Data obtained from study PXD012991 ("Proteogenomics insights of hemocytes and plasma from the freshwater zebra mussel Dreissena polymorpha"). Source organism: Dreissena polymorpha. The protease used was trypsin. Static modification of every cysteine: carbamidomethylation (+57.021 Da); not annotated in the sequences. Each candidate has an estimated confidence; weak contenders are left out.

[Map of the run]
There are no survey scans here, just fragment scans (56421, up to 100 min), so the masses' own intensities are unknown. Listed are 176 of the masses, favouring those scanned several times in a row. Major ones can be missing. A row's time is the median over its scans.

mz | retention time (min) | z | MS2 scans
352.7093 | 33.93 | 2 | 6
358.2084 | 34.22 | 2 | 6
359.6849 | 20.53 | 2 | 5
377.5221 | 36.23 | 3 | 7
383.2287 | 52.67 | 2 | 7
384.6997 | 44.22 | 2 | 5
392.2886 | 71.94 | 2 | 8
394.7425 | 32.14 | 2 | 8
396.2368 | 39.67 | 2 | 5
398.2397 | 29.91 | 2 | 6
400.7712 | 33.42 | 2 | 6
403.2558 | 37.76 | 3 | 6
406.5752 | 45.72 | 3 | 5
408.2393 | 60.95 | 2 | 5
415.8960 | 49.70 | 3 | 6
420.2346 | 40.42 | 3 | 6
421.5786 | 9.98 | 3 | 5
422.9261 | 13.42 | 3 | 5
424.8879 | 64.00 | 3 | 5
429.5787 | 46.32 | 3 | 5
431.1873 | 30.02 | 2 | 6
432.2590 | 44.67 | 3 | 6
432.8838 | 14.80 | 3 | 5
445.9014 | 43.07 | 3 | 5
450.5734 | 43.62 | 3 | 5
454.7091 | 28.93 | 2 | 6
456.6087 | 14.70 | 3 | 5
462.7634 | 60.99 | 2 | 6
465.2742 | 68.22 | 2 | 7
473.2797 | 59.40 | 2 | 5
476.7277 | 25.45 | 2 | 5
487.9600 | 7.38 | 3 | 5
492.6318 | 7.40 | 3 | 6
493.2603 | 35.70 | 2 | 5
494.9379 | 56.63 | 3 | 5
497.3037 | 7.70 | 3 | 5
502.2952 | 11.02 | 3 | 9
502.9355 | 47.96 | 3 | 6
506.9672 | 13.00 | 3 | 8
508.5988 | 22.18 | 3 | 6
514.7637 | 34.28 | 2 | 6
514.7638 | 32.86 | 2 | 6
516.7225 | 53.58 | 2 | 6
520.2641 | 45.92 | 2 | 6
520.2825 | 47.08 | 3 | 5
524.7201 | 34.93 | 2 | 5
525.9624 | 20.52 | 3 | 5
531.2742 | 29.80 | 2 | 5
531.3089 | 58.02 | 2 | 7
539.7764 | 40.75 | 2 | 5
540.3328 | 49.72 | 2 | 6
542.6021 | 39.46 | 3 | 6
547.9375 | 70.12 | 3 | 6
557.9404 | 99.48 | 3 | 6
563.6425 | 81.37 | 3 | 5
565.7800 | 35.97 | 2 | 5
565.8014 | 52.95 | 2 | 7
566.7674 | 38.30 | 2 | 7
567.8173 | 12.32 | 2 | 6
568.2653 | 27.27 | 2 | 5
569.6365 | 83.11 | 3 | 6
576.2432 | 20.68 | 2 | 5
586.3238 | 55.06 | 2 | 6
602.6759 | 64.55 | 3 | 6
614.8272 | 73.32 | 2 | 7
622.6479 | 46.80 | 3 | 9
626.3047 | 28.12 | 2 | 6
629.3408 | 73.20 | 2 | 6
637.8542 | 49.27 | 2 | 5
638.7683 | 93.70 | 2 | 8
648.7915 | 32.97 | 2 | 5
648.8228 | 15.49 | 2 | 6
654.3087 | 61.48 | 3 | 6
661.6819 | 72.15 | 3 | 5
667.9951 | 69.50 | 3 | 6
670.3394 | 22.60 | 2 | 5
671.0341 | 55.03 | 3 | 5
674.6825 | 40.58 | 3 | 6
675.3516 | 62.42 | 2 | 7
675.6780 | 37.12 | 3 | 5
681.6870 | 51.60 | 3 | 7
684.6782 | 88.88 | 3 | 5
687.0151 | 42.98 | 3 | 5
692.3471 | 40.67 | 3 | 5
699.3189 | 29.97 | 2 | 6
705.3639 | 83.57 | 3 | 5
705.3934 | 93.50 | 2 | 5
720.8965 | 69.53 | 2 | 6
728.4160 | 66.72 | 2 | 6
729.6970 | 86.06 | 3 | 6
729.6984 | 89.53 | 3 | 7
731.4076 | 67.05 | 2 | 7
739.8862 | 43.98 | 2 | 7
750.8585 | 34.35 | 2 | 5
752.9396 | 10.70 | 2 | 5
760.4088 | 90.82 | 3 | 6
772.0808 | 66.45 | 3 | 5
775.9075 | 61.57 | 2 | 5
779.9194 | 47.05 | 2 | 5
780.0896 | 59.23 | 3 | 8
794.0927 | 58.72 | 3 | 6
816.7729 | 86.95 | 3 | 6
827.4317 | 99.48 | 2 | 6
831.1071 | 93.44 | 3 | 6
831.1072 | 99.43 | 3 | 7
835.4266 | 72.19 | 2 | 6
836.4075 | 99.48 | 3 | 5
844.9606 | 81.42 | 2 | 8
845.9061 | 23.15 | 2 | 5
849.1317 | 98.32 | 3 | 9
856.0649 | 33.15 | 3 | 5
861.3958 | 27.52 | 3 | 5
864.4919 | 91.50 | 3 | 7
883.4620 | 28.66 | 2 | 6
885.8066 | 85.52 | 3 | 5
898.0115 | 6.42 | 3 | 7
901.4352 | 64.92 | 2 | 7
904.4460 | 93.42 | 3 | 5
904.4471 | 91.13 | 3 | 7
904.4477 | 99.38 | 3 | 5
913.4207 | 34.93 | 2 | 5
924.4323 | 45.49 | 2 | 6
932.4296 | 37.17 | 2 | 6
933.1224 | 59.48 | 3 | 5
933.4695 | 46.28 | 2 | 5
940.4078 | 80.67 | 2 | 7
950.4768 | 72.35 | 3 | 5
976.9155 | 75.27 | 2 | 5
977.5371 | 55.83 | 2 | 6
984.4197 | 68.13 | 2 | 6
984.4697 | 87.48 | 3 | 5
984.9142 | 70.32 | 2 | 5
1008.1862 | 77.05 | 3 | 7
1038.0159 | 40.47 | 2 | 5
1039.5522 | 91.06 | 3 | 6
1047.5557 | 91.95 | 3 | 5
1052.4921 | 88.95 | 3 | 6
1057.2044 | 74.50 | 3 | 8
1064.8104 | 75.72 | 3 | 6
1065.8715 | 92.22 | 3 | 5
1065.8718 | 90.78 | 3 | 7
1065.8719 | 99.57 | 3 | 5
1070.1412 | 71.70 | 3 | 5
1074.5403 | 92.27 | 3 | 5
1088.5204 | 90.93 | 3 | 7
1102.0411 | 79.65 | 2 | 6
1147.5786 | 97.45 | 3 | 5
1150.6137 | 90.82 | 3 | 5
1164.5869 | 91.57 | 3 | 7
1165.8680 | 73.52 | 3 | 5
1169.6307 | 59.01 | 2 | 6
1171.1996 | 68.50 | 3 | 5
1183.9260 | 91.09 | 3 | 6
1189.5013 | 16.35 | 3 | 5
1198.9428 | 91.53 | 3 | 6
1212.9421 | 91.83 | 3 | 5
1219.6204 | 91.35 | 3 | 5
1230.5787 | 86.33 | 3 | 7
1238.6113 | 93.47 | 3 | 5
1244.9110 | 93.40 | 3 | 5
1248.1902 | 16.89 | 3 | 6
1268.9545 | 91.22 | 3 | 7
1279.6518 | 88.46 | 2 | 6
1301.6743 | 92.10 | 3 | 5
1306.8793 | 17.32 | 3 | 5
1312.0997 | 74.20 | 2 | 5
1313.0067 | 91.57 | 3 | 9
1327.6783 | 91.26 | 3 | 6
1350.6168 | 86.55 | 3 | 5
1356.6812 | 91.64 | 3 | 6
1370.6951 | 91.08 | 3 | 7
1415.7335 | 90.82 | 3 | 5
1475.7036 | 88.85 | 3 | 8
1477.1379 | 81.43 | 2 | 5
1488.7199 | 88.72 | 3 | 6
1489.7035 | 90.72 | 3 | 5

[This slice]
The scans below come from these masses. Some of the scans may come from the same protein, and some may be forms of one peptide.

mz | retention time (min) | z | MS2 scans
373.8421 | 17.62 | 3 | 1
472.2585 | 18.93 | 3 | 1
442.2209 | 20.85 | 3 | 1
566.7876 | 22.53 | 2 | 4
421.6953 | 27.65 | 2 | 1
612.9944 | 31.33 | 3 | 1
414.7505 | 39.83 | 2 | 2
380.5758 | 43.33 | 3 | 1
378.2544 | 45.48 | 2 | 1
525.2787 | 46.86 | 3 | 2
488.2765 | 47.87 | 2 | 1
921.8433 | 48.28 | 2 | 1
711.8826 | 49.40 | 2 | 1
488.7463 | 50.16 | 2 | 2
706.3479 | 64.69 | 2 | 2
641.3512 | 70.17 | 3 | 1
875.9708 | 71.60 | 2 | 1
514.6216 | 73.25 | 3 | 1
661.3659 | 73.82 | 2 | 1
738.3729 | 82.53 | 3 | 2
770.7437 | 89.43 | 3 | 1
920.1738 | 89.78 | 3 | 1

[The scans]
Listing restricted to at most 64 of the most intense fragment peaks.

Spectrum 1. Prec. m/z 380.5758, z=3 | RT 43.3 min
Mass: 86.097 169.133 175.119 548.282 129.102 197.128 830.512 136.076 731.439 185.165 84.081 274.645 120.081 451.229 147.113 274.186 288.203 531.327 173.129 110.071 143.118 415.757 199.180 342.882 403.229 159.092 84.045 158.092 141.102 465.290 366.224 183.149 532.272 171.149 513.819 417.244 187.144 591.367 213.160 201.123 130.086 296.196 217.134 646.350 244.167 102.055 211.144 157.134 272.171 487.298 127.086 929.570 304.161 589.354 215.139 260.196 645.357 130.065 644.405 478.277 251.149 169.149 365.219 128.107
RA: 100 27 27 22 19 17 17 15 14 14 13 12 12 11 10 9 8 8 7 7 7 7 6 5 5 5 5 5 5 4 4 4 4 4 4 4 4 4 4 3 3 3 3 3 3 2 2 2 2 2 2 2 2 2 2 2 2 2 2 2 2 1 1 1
Ranking:
1) IPVVSIKEVR 99%
Peak assignments:
| m/z | ion |
|---|---|
| 86.097 | imm L/I |
| 169.133 | internal PV-CO |
| 175.119 | y1 |
| 197.128 | internal PV |
| 830.512 | y7 |
| 731.439 | y6 |
| 84.081 | imm K-NH3 |
| 274.186 | y2 |
| 531.327 | y4 |
| 173.129 | internal SI-CO |
| 415.757 | y7^2 |
| 342.882 | y9^3 |
| 403.229 | y3 |
| 84.045 | imm E-H2O |
| 158.092 | y1-NH3 |
| 465.290 | y8^2 |
| 366.224 | y6^2 |
| 183.149 | a2 |
| 513.819 | y9^2 |
| 201.123 | internal SI |
| 296.196 | internal PVV |
| 102.055 | imm E |
| 211.144 | b2 |
| 929.570 | y8 |
| 644.405 | y5 |

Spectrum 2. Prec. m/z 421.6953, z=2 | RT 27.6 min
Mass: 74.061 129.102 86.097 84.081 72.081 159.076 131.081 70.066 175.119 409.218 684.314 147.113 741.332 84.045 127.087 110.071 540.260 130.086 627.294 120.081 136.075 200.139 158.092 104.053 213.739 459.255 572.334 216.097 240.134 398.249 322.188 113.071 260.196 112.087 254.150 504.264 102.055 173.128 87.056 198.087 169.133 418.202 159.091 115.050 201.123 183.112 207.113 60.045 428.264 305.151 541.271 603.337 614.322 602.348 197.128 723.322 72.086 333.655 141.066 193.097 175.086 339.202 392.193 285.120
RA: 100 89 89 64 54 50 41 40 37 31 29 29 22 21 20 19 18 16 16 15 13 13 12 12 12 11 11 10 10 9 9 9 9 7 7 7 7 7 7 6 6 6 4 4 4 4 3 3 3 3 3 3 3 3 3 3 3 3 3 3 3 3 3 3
Ranking:
1) TGGSMSFR 99%
Peak assignments:
| m/z | ion |
|---|---|
| 74.061 | a1 |
| 159.076 | b2 |
| 131.081 | a2 |
| 175.119 | y1 |
| 409.218 | y3 |
| 684.314 | y6 |
| 741.332 | y7 |
| 540.260 | y4 |
| 627.294 | y5 |
| 120.081 | imm F |
| 158.092 | y1-NH3 |
| 104.053 | imm M |
| 216.097 | b3 |
| 322.188 | y2 |
| 112.087 | imm R-NH3 |
| 198.087 | b3-H2O |
| 60.045 | imm S |
| 723.322 | y7-H2O |
| 333.655 | y6-H2O^2 |
| 141.066 | b2-H2O |
| 392.193 | y3-NH3 |
| 285.120 | b4-H2O |

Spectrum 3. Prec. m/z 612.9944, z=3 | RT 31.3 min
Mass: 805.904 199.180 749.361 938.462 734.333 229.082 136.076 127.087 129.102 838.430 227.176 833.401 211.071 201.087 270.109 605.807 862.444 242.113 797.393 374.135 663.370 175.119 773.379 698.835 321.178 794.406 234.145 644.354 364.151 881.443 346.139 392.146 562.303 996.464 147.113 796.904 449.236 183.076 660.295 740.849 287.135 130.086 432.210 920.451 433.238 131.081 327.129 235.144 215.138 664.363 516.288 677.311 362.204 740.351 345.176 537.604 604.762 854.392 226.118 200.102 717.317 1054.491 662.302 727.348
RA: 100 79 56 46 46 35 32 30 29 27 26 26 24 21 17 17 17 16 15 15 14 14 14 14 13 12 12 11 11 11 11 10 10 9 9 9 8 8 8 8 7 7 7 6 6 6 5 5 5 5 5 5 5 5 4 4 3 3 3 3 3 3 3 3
Ranking:
1) LIITADRTDGHQNNLR 99%
Peak assignments:
| m/z | ion |
|---|---|
| 805.904 | y14^2 |
| 199.180 | a2 |
| 749.361 | y13^2 |
| 838.430 | y7 |
| 227.176 | b2 |
| 605.807 | y10^2 |
| 862.444 | y15^2 |
| 797.393 | y14-NH3^2 |
| 175.119 | y1 |
| 698.835 | y12^2 |
| 644.354 | y5 |
| 796.904 | y14-H2O^2 |
| 740.849 | y13-NH3^2 |
| 215.138 | internal IT |
| 516.288 | y4 |
| 740.351 | y13-H2O^2 |
| 537.604 | y14^3 |
| 1054.491 | y9 |

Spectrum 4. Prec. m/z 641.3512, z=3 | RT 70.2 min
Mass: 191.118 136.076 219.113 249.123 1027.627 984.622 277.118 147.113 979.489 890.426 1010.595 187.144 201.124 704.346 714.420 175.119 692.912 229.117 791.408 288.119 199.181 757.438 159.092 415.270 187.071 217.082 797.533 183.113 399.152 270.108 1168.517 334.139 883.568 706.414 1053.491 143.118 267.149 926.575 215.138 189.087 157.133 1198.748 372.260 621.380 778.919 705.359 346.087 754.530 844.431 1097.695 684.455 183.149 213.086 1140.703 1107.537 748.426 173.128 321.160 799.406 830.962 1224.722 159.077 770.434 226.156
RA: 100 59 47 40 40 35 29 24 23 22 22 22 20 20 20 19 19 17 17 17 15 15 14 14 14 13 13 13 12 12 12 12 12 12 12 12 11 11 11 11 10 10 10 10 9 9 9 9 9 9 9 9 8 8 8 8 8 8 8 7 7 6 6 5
Ranking:
1) AFFEGETITEIRLPK[+43.0058]K 85%
2) something unlisted 15%
Peak assignments:
| m/z | ion |
|---|---|
| 191.118 | a2 |
| 219.113 | b2 |
| 1027.627 | y8 |
| 147.113 | y1 |
| 1010.595 | y8-NH3 |
| 714.420 | y12^2 |
| 288.119 | internal GET |
| 415.270 | y3 |
| 797.533 | y6 |
| 270.108 | internal GET-H2O |
| 334.139 | internal FEG |
| 926.575 | y7 |
| 621.380 | y10^2 |
| 684.455 | y5 |
| 1140.703 | y9 |
| 1224.722 | y10-NH3 |
| 770.434 | y13-NH3^2 |

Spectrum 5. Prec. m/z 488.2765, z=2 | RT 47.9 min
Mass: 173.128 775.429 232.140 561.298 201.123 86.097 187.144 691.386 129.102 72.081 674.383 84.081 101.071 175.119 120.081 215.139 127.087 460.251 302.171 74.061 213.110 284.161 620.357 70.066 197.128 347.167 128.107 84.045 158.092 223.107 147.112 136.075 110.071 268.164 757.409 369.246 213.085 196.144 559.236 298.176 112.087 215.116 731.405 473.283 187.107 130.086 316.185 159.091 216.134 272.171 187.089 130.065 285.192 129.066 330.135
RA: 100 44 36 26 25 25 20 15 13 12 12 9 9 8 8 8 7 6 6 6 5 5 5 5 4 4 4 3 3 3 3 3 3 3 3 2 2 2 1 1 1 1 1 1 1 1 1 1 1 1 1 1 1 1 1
Ranking:
1) TVTLTLDGR 99%
Peak assignments:
| m/z | ion |
|---|---|
| 173.128 | a2 |
| 775.429 | y7 |
| 232.140 | y2 |
| 561.298 | y5 |
| 201.123 | b2 |
| 86.097 | imm L/I |
| 187.144 | internal TL-CO |
| 72.081 | imm V |
| 674.383 | y6 |
| 175.119 | y1 |
| 215.139 | internal TL |
| 460.251 | y4 |
| 302.171 | b3 |
| 74.061 | a1 |
| 284.161 | b3-H2O |
| 197.128 | internal TL-H2O |
| 347.167 | y3 |
| 158.092 | y1-NH3 |
| 298.176 | internal TLT-H2O |
| 112.087 | imm R-NH3 |
| 215.116 | y2-NH3 |
| 316.185 | internal TLT |

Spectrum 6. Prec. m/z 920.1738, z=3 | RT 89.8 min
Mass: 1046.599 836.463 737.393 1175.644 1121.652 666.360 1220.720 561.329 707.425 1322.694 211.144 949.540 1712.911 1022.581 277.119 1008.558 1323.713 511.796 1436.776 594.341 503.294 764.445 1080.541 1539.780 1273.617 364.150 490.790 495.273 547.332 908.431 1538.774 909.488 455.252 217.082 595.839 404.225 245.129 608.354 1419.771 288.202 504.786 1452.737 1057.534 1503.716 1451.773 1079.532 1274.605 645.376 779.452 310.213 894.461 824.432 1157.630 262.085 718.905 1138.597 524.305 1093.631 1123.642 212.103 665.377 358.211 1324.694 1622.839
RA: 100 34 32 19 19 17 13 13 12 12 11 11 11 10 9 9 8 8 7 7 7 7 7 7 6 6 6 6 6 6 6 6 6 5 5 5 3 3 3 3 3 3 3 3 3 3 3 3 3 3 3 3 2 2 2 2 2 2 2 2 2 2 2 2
Ranking:
1) VPFIHIGPFLVSEFEPIVAYVQTR 99%
Peak assignments:
| m/z | ion |
|---|---|
| 1046.599 | y9 |
| 836.463 | y7 |
| 737.393 | y6 |
| 1175.644 | y10 |
| 1121.652 | b10 |
| 666.360 | y5 |
| 1220.720 | b11 |
| 561.329 | b10^2 |
| 707.425 | b6 |
| 211.144 | internal PI |
| 949.540 | y8 |
| 1712.911 | b15 |
| 277.119 | internal EF |
| 1008.558 | b9 |
| 594.341 | b5 |
| 503.294 | y4 |
| 764.445 | b7 |
| 1539.780 | y13 isotope |
| 364.150 | internal SEF |
| 495.273 | internal PFIH |
| 1538.774 | y13 |
| 217.082 | internal SE |
| 404.225 | y3 |
| 245.129 | internal PF |
| 608.354 | internal PFIHI |
| 504.786 | b9^2 |
| 645.376 | b12-H2O^2 |
| 310.213 | internal PIV |
| 1157.630 | y10-H2O |
| 718.905 | b13^2 |
| 665.377 | internal PFIHIG |
| 358.211 | internal PFI |

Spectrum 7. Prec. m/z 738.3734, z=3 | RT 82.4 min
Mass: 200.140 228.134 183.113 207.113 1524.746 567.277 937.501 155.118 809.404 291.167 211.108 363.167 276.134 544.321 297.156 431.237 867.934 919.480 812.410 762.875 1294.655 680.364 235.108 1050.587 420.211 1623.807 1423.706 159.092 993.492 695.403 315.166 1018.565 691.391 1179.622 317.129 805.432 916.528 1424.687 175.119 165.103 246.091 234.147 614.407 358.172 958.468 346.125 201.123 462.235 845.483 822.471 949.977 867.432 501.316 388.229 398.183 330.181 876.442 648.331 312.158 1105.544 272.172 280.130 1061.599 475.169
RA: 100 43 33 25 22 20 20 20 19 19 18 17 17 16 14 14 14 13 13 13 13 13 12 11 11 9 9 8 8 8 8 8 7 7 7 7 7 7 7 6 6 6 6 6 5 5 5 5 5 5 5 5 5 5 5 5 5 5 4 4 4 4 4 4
Ranking:
1) NLSFQVTEDELKEIFEGSK 99%
Peak assignments:
| m/z | ion |
|---|---|
| 200.140 | a2 |
| 228.134 | b2 |
| 183.113 | internal LS-H2O |
| 207.113 | internal SF-CO |
| 1524.746 | y13 |
| 567.277 | y5 |
| 937.501 | y8 |
| 809.404 | y7 |
| 291.167 | y3 |
| 211.108 | b2-NH3 |
| 363.167 | internal SFQ |
| 276.134 | internal FQ |
| 297.156 | b3-H2O |
| 867.934 | y15-NH3^2 |
| 919.480 | y8-H2O |
| 812.410 | y14^2 |
| 762.875 | y13^2 |
| 1294.655 | y11 |
| 680.364 | y6 |
| 235.108 | internal SF |
| 1050.587 | y9 |
| 420.211 | y4 |
| 1623.807 | y14 |
| 1423.706 | y12 |
| 993.492 | y17^2 |
| 315.166 | b3 |
| 1179.622 | y10 |
| 234.147 | y2 |
| 346.125 | internal TED |
| 201.123 | internal LS |
| 462.235 | b4 |
| 949.977 | y16^2 |
| 867.432 | y15-H2O^2 |
| 876.442 | y15^2 |
| 475.169 | internal TEDE |

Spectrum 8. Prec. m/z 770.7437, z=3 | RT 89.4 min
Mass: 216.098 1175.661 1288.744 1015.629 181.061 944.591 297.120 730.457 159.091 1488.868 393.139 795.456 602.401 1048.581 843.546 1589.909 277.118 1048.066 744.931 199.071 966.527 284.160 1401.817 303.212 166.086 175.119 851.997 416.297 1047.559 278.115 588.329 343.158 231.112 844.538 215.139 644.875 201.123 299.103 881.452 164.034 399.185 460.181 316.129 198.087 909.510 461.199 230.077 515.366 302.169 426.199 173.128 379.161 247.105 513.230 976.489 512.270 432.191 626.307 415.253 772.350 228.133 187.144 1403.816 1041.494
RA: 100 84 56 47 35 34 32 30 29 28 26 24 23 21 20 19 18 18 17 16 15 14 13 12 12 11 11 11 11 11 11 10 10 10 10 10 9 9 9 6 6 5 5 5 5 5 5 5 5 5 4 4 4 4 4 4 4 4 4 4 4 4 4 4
Ranking:
1) SQYNDLTSLLCATLQSVLRK 99%
Peak assignments:
| m/z | ion |
|---|---|
| 216.098 | b2 |
| 1175.661 | y10 |
| 1288.744 | y11 |
| 1015.629 | y9 |
| 944.591 | y8 |
| 730.457 | y6 |
| 1488.868 | y13 |
| 393.139 | internal YND |
| 795.456 | y14^2 |
| 602.401 | y5 |
| 843.546 | y7 |
| 1589.909 | y14 |
| 1048.066 | y18^2 |
| 744.931 | y13^2 |
| 199.071 | b2-NH3 |
| 966.527 | y17^2 |
| 284.160 | internal LTS-H2O |
| 1401.817 | y12 |
| 303.212 | y2 |
| 851.997 | y15^2 |
| 416.297 | y3 |
| 278.115 | internal YN |
| 588.329 | y10^2 |
| 343.158 | internal NDL |
| 215.139 | internal LT |
| 644.875 | y11^2 |
| 201.123 | internal SL |
| 198.087 | b2-H2O |
| 909.510 | y16^2 |
| 230.077 | internal ND |
| 515.366 | y4 |
| 302.169 | internal LTS |
| 173.128 | internal SL-CO |
| 379.161 | b3 |
| 415.253 | internal LTSL |
| 187.144 | internal LT-CO |

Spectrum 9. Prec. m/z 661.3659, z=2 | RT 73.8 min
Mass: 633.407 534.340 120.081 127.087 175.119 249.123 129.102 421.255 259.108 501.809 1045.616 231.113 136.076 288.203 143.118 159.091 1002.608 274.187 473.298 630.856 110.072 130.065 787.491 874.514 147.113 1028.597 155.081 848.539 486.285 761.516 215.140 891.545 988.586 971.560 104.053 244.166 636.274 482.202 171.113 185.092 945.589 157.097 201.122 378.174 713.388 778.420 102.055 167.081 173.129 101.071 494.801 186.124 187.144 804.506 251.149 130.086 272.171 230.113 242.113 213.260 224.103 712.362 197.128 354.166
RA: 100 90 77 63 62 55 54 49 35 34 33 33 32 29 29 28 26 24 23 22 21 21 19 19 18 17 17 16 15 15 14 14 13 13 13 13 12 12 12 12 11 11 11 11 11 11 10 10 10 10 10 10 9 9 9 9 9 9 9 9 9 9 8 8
Ranking:
1) EFGPSK[+43.0058]VLFVR 90%
Peak assignments:
| m/z | ion |
|---|---|
| 633.407 | y5 |
| 534.340 | y4 |
| 120.081 | imm F |
| 127.087 | internal GP-CO |
| 175.119 | y1 |
| 249.123 | a2 |
| 421.255 | y3 |
| 259.108 | b2-H2O |
| 1045.616 | y9 |
| 274.187 | y2 |
| 874.514 | y7-NH3 |
| 1028.597 | y9-NH3 |
| 155.081 | internal GP |
| 486.285 | y8-NH3^2 |
| 891.545 | y7 |
| 988.586 | y8 |
| 971.560 | y8-NH3 |
| 185.092 | internal PS |
| 157.097 | internal PS-CO |
| 102.055 | a1 |
| 167.081 | internal PS-H2O |
| 494.801 | y8^2 |
| 804.506 | y6 |
| 242.113 | internal GPS |
| 224.103 | internal GPS-H2O |

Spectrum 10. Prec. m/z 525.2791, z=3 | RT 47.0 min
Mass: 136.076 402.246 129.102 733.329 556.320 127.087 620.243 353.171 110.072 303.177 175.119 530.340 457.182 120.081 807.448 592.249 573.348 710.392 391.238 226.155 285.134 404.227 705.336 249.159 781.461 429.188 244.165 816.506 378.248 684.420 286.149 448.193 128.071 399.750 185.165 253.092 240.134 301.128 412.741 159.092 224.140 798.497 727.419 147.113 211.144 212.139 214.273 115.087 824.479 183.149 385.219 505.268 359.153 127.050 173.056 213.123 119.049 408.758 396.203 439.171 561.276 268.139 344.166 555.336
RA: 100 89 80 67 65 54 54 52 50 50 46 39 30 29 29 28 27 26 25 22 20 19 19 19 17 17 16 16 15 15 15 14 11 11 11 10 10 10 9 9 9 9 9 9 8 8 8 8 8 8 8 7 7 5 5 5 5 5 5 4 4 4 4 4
Ranking: unassigned

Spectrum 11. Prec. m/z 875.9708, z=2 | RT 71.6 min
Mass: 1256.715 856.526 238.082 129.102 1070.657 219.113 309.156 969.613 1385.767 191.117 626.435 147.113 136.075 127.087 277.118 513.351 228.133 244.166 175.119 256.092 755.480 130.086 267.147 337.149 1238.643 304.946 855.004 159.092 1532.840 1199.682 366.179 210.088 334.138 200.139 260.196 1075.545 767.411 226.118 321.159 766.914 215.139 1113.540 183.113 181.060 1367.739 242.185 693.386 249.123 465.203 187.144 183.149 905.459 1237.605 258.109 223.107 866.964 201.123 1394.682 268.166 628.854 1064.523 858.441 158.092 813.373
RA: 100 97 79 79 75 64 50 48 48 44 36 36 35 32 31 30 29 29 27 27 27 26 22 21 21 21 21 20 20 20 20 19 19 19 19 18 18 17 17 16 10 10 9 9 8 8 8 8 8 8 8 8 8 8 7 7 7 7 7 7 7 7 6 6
Compared with scan 4, this peptide measures about 171.10 Da lighter. The peaks in common include that scan's b2 and y1. Shifted by that mass: scan 4's y3 to 244.166 (y2 here), y5 to 513.351 (y4 here), y6 to 626.435 (y5 here), y7 to 755.480 (y6 here), y8 to 856.526 (y7 here).
Ranking:
1) AFFEGETITEIRLPK 99%
Peak assignments:
| m/z | ion |
|---|---|
| 1256.715 | y11 |
| 856.526 | y7 |
| 129.102 | y1-H2O |
| 1070.657 | y9 |
| 219.113 | b2 |
| 969.613 | y8 |
| 1385.767 | y12 |
| 191.117 | a2 |
| 626.435 | y5 |
| 147.113 | y1 |
| 277.118 | internal FE |
| 513.351 | y4 |
| 244.166 | y2 |
| 755.480 | y6 |
| 130.086 | y1-NH3 |
| 1532.840 | y13 |
| 1199.682 | y10 |
| 366.179 | b3 |
| 334.138 | internal FEG |
| 767.411 | y13^2 isotope |
| 766.914 | y13^2 |
| 215.139 | internal TI |
| 1367.739 | y12-H2O |
| 693.386 | y12^2 |
| 249.123 | internal FE-CO |
| 187.144 | internal TI-CO |
| 866.964 | precursor-H2O^2 |
| 1394.682 | b12 |
| 628.854 | y11^2 |

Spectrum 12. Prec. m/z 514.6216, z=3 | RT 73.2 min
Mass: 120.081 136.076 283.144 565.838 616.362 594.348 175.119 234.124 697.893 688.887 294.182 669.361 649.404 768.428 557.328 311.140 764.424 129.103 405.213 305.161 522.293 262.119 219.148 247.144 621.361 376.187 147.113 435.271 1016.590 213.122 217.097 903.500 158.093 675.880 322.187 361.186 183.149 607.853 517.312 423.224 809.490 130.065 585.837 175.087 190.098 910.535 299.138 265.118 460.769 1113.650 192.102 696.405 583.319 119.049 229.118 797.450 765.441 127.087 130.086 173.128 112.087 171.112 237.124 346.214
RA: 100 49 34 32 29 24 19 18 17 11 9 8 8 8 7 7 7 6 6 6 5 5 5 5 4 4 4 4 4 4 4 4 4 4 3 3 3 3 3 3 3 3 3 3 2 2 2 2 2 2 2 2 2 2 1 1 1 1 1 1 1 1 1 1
Ranking:
1) FYTPLRDTLLFR 99%
Peak assignments:
| m/z | ion |
|---|---|
| 120.081 | imm F |
| 136.076 | imm Y |
| 283.144 | a2 |
| 565.838 | y9^2 |
| 616.362 | y10^2 |
| 175.119 | y1 |
| 697.893 | y11^2 |
| 688.887 | y11-H2O^2 |
| 649.404 | y5 |
| 557.328 | y9-NH3^2 |
| 311.140 | b2 |
| 764.424 | y6 |
| 305.161 | y2-NH3 |
| 435.271 | y3 |
| 1016.590 | y8-NH3 |
| 903.500 | y7-NH3 |
| 158.093 | y1-NH3 |
| 322.187 | y2 |
| 607.853 | y10-NH3^2 |
| 517.312 | y8^2 |
| 265.118 | internal YT |
| 460.769 | y7^2 |
| 1113.650 | y9-NH3 |
| 696.405 | internal PLRDTL |
| 583.319 | internal PLRDT |
| 112.087 | imm R-NH3 |
| 237.124 | internal YT-CO |
Looks chimeric with: NFVFVEFK, 2+, precursor 515.27. Ions: y1 147.113, b2 262.119, y2 294.182, b3 361.186, y3 423.224, y4 522.293, y5 669.361, y6 768.428

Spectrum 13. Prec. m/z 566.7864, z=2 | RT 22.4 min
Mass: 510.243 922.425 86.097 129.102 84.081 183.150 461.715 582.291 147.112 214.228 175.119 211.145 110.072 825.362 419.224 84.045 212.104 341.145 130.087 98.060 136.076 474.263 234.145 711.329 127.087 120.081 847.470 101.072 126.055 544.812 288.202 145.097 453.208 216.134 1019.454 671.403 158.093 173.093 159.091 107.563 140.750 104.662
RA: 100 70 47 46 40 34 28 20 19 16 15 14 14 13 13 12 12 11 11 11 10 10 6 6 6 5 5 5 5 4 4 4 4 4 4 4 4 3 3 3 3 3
Ranking:
1) IPPNEYGQSK 99%
Peak assignments:
| m/z | ion |
|---|---|
| 510.243 | y9^2 |
| 922.425 | y8 |
| 86.097 | imm L/I |
| 129.102 | y1-H2O |
| 84.081 | imm K-NH3 |
| 183.150 | a2 |
| 461.715 | y8^2 |
| 582.291 | y5 |
| 147.112 | y1 |
| 211.145 | b2 |
| 825.362 | y7 |
| 419.224 | y4 |
| 84.045 | imm E-H2O |
| 212.104 | internal PN |
| 341.145 | internal PNE |
| 130.087 | y1-NH3 |
| 136.076 | imm Y |
| 234.145 | y2 |
| 711.329 | y6 |
| 101.072 | imm Q |
| 453.208 | y8-NH3^2 |
| 216.134 | y2-H2O |

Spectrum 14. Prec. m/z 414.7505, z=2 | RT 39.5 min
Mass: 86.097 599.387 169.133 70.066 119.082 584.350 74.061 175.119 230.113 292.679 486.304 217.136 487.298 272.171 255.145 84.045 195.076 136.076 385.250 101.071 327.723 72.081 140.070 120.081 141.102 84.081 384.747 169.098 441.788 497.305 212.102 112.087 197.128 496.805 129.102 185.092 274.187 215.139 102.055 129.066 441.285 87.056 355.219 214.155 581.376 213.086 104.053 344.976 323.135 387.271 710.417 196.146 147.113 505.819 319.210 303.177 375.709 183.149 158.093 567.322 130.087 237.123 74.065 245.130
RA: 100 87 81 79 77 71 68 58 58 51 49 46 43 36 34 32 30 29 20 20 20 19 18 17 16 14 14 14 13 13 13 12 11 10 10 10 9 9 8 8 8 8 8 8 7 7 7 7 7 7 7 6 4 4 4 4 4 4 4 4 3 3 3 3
Ranking:
1) TQLTIPR 99%
Peak assignments:
| m/z | ion |
|---|---|
| 86.097 | imm L/I |
| 599.387 | y5 |
| 70.066 | imm P |
| 74.061 | a1 |
| 175.119 | y1 |
| 230.113 | b2 |
| 486.304 | y4 |
| 272.171 | y2 |
| 255.145 | y2-NH3 |
| 84.045 | imm Q-NH3 |
| 101.071 | imm Q |
| 212.102 | b2-H2O |
| 112.087 | imm R-NH3 |
| 197.128 | internal LT-H2O |
| 215.139 | internal LT |
| 355.219 | y6-H2O^2 |
| 581.376 | y5-H2O |
| 213.086 | b2-NH3 |
| 710.417 | y6-NH3 |
| 158.093 | y1-NH3 |

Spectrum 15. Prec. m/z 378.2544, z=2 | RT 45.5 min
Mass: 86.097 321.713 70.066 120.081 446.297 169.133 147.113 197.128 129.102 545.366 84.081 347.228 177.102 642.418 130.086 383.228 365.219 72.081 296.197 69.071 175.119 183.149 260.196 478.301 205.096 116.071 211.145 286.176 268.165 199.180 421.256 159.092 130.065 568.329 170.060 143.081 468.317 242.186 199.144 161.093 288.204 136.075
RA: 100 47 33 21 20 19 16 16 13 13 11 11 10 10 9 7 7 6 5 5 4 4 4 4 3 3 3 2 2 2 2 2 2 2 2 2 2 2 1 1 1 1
Relative to scan 1, the neutral mass is about 384.21 Da lighter. Recurring here: scan 1's b2. Moved by the same mass: that scan's y4 to 147.113 (y1 here), y5 to 260.196 (y2 here), y6 to 347.228 (y3 here), y7 to 446.297 (y4 here), y8 to 545.366 (y5 here).
Ranking:
1) IPVVSIK 98%
Peak assignments:
| m/z | ion |
|---|---|
| 86.097 | imm L/I |
| 321.713 | y6^2 |
| 70.066 | imm P |
| 446.297 | y4 |
| 169.133 | internal PV-CO |
| 147.113 | y1 |
| 197.128 | internal PV |
| 129.102 | y1-H2O |
| 545.366 | y5 |
| 84.081 | imm K-NH3 |
| 347.228 | y3 |
| 642.418 | y6 |
| 130.086 | y1-NH3 |
| 383.228 | internal PVVS |
| 72.081 | imm V |
| 296.197 | internal PVV |
| 183.149 | a2 |
| 260.196 | y2 |
| 478.301 | b5-H2O |
| 211.145 | b2 |
| 286.176 | internal VVS |
| 268.165 | internal VVS-H2O |
| 242.186 | y2-H2O |
| 199.144 | internal VV |

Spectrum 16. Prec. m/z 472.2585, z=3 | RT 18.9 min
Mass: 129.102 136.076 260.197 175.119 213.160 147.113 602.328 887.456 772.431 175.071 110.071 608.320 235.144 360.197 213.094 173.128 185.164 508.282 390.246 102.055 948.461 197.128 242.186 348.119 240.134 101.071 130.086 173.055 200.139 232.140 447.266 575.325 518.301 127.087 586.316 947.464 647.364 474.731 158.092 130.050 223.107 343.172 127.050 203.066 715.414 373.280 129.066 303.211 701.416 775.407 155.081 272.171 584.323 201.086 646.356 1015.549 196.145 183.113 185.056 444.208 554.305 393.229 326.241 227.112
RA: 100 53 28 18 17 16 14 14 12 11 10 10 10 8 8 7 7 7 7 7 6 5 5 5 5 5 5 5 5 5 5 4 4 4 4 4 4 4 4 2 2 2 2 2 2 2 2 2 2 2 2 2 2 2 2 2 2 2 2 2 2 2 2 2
Ranking:
1) AKAEKDGLEIQGR 99%
Peak assignments:
| m/z | ion |
|---|---|
| 175.119 | y1 |
| 602.328 | y5 |
| 887.456 | y8 |
| 772.431 | y7 |
| 608.320 | y11^2 |
| 360.197 | y3 |
| 508.282 | y9^2 |
| 102.055 | imm E |
| 101.071 | imm Q |
| 200.139 | b2 |
| 232.140 | y2 |
| 127.087 | b3-H2O^2 |
| 158.092 | y1-NH3 |
| 343.172 | y3-NH3 |
| 715.414 | y6 |
| 584.323 | y5-H2O |
| 1015.549 | y9 |
| 183.113 | b2-NH3 |
| 444.208 | internal AEKD |

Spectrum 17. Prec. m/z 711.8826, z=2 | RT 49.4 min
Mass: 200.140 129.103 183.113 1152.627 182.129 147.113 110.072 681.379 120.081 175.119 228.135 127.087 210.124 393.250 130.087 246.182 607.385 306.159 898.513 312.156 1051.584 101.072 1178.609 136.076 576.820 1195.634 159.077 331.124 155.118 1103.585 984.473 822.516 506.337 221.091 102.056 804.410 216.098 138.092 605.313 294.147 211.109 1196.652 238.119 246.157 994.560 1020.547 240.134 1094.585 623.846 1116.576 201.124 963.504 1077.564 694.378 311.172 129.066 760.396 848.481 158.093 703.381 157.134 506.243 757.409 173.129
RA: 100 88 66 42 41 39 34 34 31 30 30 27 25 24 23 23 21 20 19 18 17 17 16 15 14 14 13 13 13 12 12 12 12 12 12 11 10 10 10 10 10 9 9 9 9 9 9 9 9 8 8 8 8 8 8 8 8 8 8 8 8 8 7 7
Ranking: no peptide assigned

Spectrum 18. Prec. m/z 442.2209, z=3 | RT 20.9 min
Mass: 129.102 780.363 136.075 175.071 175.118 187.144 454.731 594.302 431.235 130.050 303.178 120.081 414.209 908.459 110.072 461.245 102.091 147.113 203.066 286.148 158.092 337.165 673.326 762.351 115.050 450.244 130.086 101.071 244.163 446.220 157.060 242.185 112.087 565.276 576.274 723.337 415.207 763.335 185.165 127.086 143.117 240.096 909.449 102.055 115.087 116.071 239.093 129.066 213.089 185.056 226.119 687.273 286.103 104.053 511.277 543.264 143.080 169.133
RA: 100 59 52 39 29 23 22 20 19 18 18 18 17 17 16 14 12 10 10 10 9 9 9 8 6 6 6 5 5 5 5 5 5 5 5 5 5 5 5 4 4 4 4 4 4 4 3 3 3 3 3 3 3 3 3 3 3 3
Ranking:
1) DSTLKGEYQQR 99%
Peak assignments:
| m/z | ion |
|---|---|
| 780.363 | y6 |
| 136.075 | imm Y |
| 175.071 | a2 |
| 175.118 | y1 |
| 454.731 | y7^2 |
| 594.302 | y4 |
| 431.235 | y3 |
| 303.178 | y2 |
| 414.209 | y3-NH3 |
| 908.459 | y7 |
| 203.066 | b2 |
| 286.148 | y2-NH3 |
| 158.092 | y1-NH3 |
| 762.351 | y6-H2O |
| 101.071 | imm Q |
| 446.220 | y7-NH3^2 |
| 242.185 | internal LK |
| 112.087 | imm R-NH3 |
| 723.337 | y5 |
| 763.335 | y6-NH3 |
| 102.055 | imm E |
| 185.056 | b2-H2O |
| 286.103 | b3-H2O |
| 511.277 | y8^2 |

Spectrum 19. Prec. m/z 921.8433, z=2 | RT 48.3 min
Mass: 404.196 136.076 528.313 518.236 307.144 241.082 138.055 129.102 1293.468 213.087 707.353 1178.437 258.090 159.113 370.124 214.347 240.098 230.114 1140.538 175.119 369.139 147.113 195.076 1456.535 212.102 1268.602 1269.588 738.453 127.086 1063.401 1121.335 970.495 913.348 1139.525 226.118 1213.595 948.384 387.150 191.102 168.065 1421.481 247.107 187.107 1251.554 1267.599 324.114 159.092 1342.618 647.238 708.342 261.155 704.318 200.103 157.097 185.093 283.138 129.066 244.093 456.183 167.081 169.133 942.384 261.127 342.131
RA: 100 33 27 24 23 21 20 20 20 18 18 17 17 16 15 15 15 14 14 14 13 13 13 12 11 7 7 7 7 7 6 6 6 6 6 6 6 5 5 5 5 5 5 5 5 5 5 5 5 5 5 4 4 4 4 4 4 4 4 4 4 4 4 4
Ranking:
1) QEEYDDDDEWNPCK 99%
Peak assignments:
| m/z | ion |
|---|---|
| 404.196 | y3 |
| 136.076 | imm Y |
| 518.236 | y4 |
| 307.144 | y2 |
| 241.082 | b2-NH3 |
| 129.102 | y1-H2O |
| 1293.468 | y10 |
| 1178.437 | y9 |
| 258.090 | internal PC |
| 370.124 | b3-NH3 |
| 240.098 | b2-H2O |
| 230.114 | a2 |
| 369.139 | b3-H2O |
| 147.113 | y1 |
| 1456.535 | y11 |
| 212.102 | internal NP |
| 948.384 | y7 |
| 387.150 | b3 |
| 1421.481 | b11-H2O |
| 159.092 | imm W |
| 647.238 | y10^2 |
| 704.318 | y5 |

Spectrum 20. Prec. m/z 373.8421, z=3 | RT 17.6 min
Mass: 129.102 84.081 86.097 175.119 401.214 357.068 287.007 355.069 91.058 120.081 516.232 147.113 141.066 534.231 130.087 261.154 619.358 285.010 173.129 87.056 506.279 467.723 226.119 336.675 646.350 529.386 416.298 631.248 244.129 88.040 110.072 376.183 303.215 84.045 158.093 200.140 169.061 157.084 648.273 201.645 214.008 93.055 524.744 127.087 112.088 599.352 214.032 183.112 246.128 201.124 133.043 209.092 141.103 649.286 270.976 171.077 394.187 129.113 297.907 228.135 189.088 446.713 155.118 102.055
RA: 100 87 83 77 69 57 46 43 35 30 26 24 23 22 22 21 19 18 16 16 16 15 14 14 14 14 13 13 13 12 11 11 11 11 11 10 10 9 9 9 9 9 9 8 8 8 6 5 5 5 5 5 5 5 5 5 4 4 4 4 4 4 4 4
Ranking:
1) ANFDRDPER 90%
Peak assignments:
| m/z | ion |
|---|---|
| 175.119 | y1 |
| 401.214 | y3 |
| 120.081 | imm F |
| 534.231 | internal FDRD |
| 87.056 | imm N |
| 467.723 | y7^2 |
| 336.675 | y5^2 |
| 88.040 | imm D |
| 84.045 | imm E-H2O |
| 158.093 | a2 |
| 169.061 | b2-NH3 |
| 524.744 | y8^2 |
| 112.088 | imm R-NH3 |
| 394.187 | y6^2 |
| 129.113 | imm R |
| 102.055 | imm E |

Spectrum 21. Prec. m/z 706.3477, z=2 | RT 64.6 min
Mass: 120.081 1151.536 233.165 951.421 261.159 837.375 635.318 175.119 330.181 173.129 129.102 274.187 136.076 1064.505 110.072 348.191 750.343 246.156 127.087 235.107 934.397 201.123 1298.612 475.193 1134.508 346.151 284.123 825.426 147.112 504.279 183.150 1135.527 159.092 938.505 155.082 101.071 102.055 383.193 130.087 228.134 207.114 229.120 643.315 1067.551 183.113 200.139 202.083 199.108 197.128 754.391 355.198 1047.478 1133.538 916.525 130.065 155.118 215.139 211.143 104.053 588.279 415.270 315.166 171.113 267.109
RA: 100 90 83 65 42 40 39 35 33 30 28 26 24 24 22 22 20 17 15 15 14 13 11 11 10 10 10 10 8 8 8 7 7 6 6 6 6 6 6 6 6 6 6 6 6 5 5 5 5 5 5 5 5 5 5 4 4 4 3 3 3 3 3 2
Ranking:
1) IFSLNSDMTEVR 99%
Peak assignments:
| m/z | ion |
|---|---|
| 120.081 | imm F |
| 1151.536 | y10 |
| 233.165 | a2 |
| 951.421 | y8 |
| 261.159 | b2 |
| 837.375 | y7 |
| 635.318 | y5 |
| 175.119 | y1 |
| 330.181 | b3-H2O |
| 173.129 | internal SL-CO |
| 274.187 | y2 |
| 1064.505 | y9 |
| 348.191 | b3 |
| 750.343 | y6 |
| 235.107 | internal FS |
| 934.397 | y8-NH3 |
| 201.123 | internal SL |
| 1298.612 | y11 |
| 1134.508 | y10-NH3 |
| 504.279 | y4 |
| 102.055 | imm E |
| 228.134 | internal LN |
| 207.114 | internal FS-CO |
| 229.120 | internal EV |
| 183.113 | internal SL-H2O |
| 200.139 | internal LN-CO |
| 202.083 | internal NS |
| 1047.478 | y9-NH3 |
| 104.053 | imm M |
| 315.166 | internal SLN |

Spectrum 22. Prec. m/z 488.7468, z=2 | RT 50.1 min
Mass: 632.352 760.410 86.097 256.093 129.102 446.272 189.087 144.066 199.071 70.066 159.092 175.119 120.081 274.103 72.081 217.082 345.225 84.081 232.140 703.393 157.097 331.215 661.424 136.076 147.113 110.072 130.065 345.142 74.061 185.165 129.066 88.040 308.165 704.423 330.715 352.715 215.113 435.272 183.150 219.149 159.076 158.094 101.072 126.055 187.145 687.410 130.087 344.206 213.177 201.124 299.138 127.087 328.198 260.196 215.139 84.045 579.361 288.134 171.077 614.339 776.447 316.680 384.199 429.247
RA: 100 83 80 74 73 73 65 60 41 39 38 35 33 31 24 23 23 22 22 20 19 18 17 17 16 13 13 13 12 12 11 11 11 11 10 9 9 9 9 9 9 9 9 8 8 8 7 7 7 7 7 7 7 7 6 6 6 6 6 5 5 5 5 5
Ranking:
1) DTGAWTIGR 99%
Peak assignments:
| m/z | ion |
|---|---|
| 632.352 | y5 |
| 760.410 | y7 |
| 86.097 | imm L/I |
| 256.093 | b3-H2O |
| 446.272 | y4 |
| 189.087 | a2 |
| 199.071 | b2-H2O |
| 159.092 | imm W |
| 175.119 | y1 |
| 274.103 | b3 |
| 217.082 | b2 |
| 345.225 | y3 |
| 232.140 | y2 |
| 703.393 | y6 |
| 345.142 | b4 |
| 74.061 | imm T |
| 129.066 | internal GA |
| 88.040 | a1 |
| 308.165 | y5-NH3^2 |
| 215.113 | y2-NH3 |
| 159.076 | internal TG |
| 158.094 | y1-NH3 |
| 101.072 | internal GA-CO |
| 187.145 | internal TI-CO |
| 328.198 | y3-NH3 |
| 215.139 | internal TI |
| 288.134 | internal WT |
| 614.339 | y5-H2O |
| 316.680 | y5^2 |
| 429.247 | y4-NH3 |

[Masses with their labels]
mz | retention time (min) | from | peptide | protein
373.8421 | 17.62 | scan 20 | ANFDRDPER | Importin N-terminal domain-containing protein (A0A9D4IFS8)
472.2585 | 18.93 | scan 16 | AKAEKDGLEIQGR | RRM domain-containing protein (A0A9D4M8J5)
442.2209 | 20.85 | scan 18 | DSTLKGEYQQR | Importin N-terminal domain-containing protein (A0A9D4IFS8)
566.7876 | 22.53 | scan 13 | IPPNEYGQSK | RRM domain-containing protein (A0A9D4M8J5)
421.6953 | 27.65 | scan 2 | TGGSMSFR | Uncharacterized protein (A0A9D4DNF8)
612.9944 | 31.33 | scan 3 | LIITADRTDGHQNNLR | Importin N-terminal domain-containing protein (A0A9D4IFS8)
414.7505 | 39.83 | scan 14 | TQLTIPR | Ig-like domain-containing protein (A0A9D3Z494)
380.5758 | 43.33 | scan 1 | IPVVSIKEVR | PH domain-containing protein (A0A9D4NI70)
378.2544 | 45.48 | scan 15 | IPVVSIK | PH domain-containing protein (A0A9D4NI70)
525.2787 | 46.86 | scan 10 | unassigned | -
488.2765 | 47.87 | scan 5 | TVTLTLDGR | Uncharacterized protein (A0A9D4DNF8)
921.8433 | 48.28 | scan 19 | QEEYDDDDEWNPCK | Importin N-terminal domain-containing protein (A0A9D4IFS8)
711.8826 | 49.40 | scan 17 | unassigned | -
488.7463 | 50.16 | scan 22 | DTGAWTIGR | Importin N-terminal domain-containing protein (A0A9D4IFS8)
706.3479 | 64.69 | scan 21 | IFSLNSDMTEVR | PH domain-containing protein (A0A9D4NI70)
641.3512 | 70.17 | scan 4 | AFFEGETITEIRLPK[+43.0058]K | RRM domain-containing protein (A0A9D4M8J5)
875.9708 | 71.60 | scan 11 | AFFEGETITEIRLPK | RRM domain-containing protein (A0A9D4M8J5)
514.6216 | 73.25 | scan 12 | FYTPLRDTLLFR | Uncharacterized protein (A0A9D4DNF8)
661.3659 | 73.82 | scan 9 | EFGPSK[+43.0058]VLFVR | RRM domain-containing protein (A0A9D4M8J5)
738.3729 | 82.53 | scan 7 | NLSFQVTEDELKEIFEGSK | RRM domain-containing protein (A0A9D4M8J5)
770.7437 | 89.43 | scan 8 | SQYNDLTSLLCATLQSVLRK | Importin N-terminal domain-containing protein (A0A9D4IFS8)
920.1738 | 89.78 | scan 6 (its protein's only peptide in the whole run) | VPFIHIGPFLVSEFEPIVAYVQTR | Metaxin-2 (A0A9D3YS41) (rests on one peptide)

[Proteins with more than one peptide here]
- Scans 1, 15 and 21: 3 peptides of PH domain-containing protein (DPMN_018331, A0A9D4NI70). These scans cover residues 115-126 and 139-148 of its 228 residues.
- Scans 2, 5 and 12: 3 peptides of Uncharacterized protein (DPMN_186528, A0A9D4DNF8). These scans cover residues 275-282, 350-358 and 502-513 of its 1010 residues.
- Scans 3, 8, 18, 19, 20 and 22: 6 peptides of Importin N-terminal domain-containing protein (DPMN_172139, A0A9D4IFS8). These scans cover residues 69-79, 207-215, 333-346, 426-434, 510-525 and 575-594 of its 879 residues.
- Scans 4, 7, 9, 11, 13 and 16: 6 peptides of RRM domain-containing protein (DPMN_035063, A0A9D4M8J5). These scans cover residues 108-123, 178-207, 211-220 and 236-248 of its 352 residues.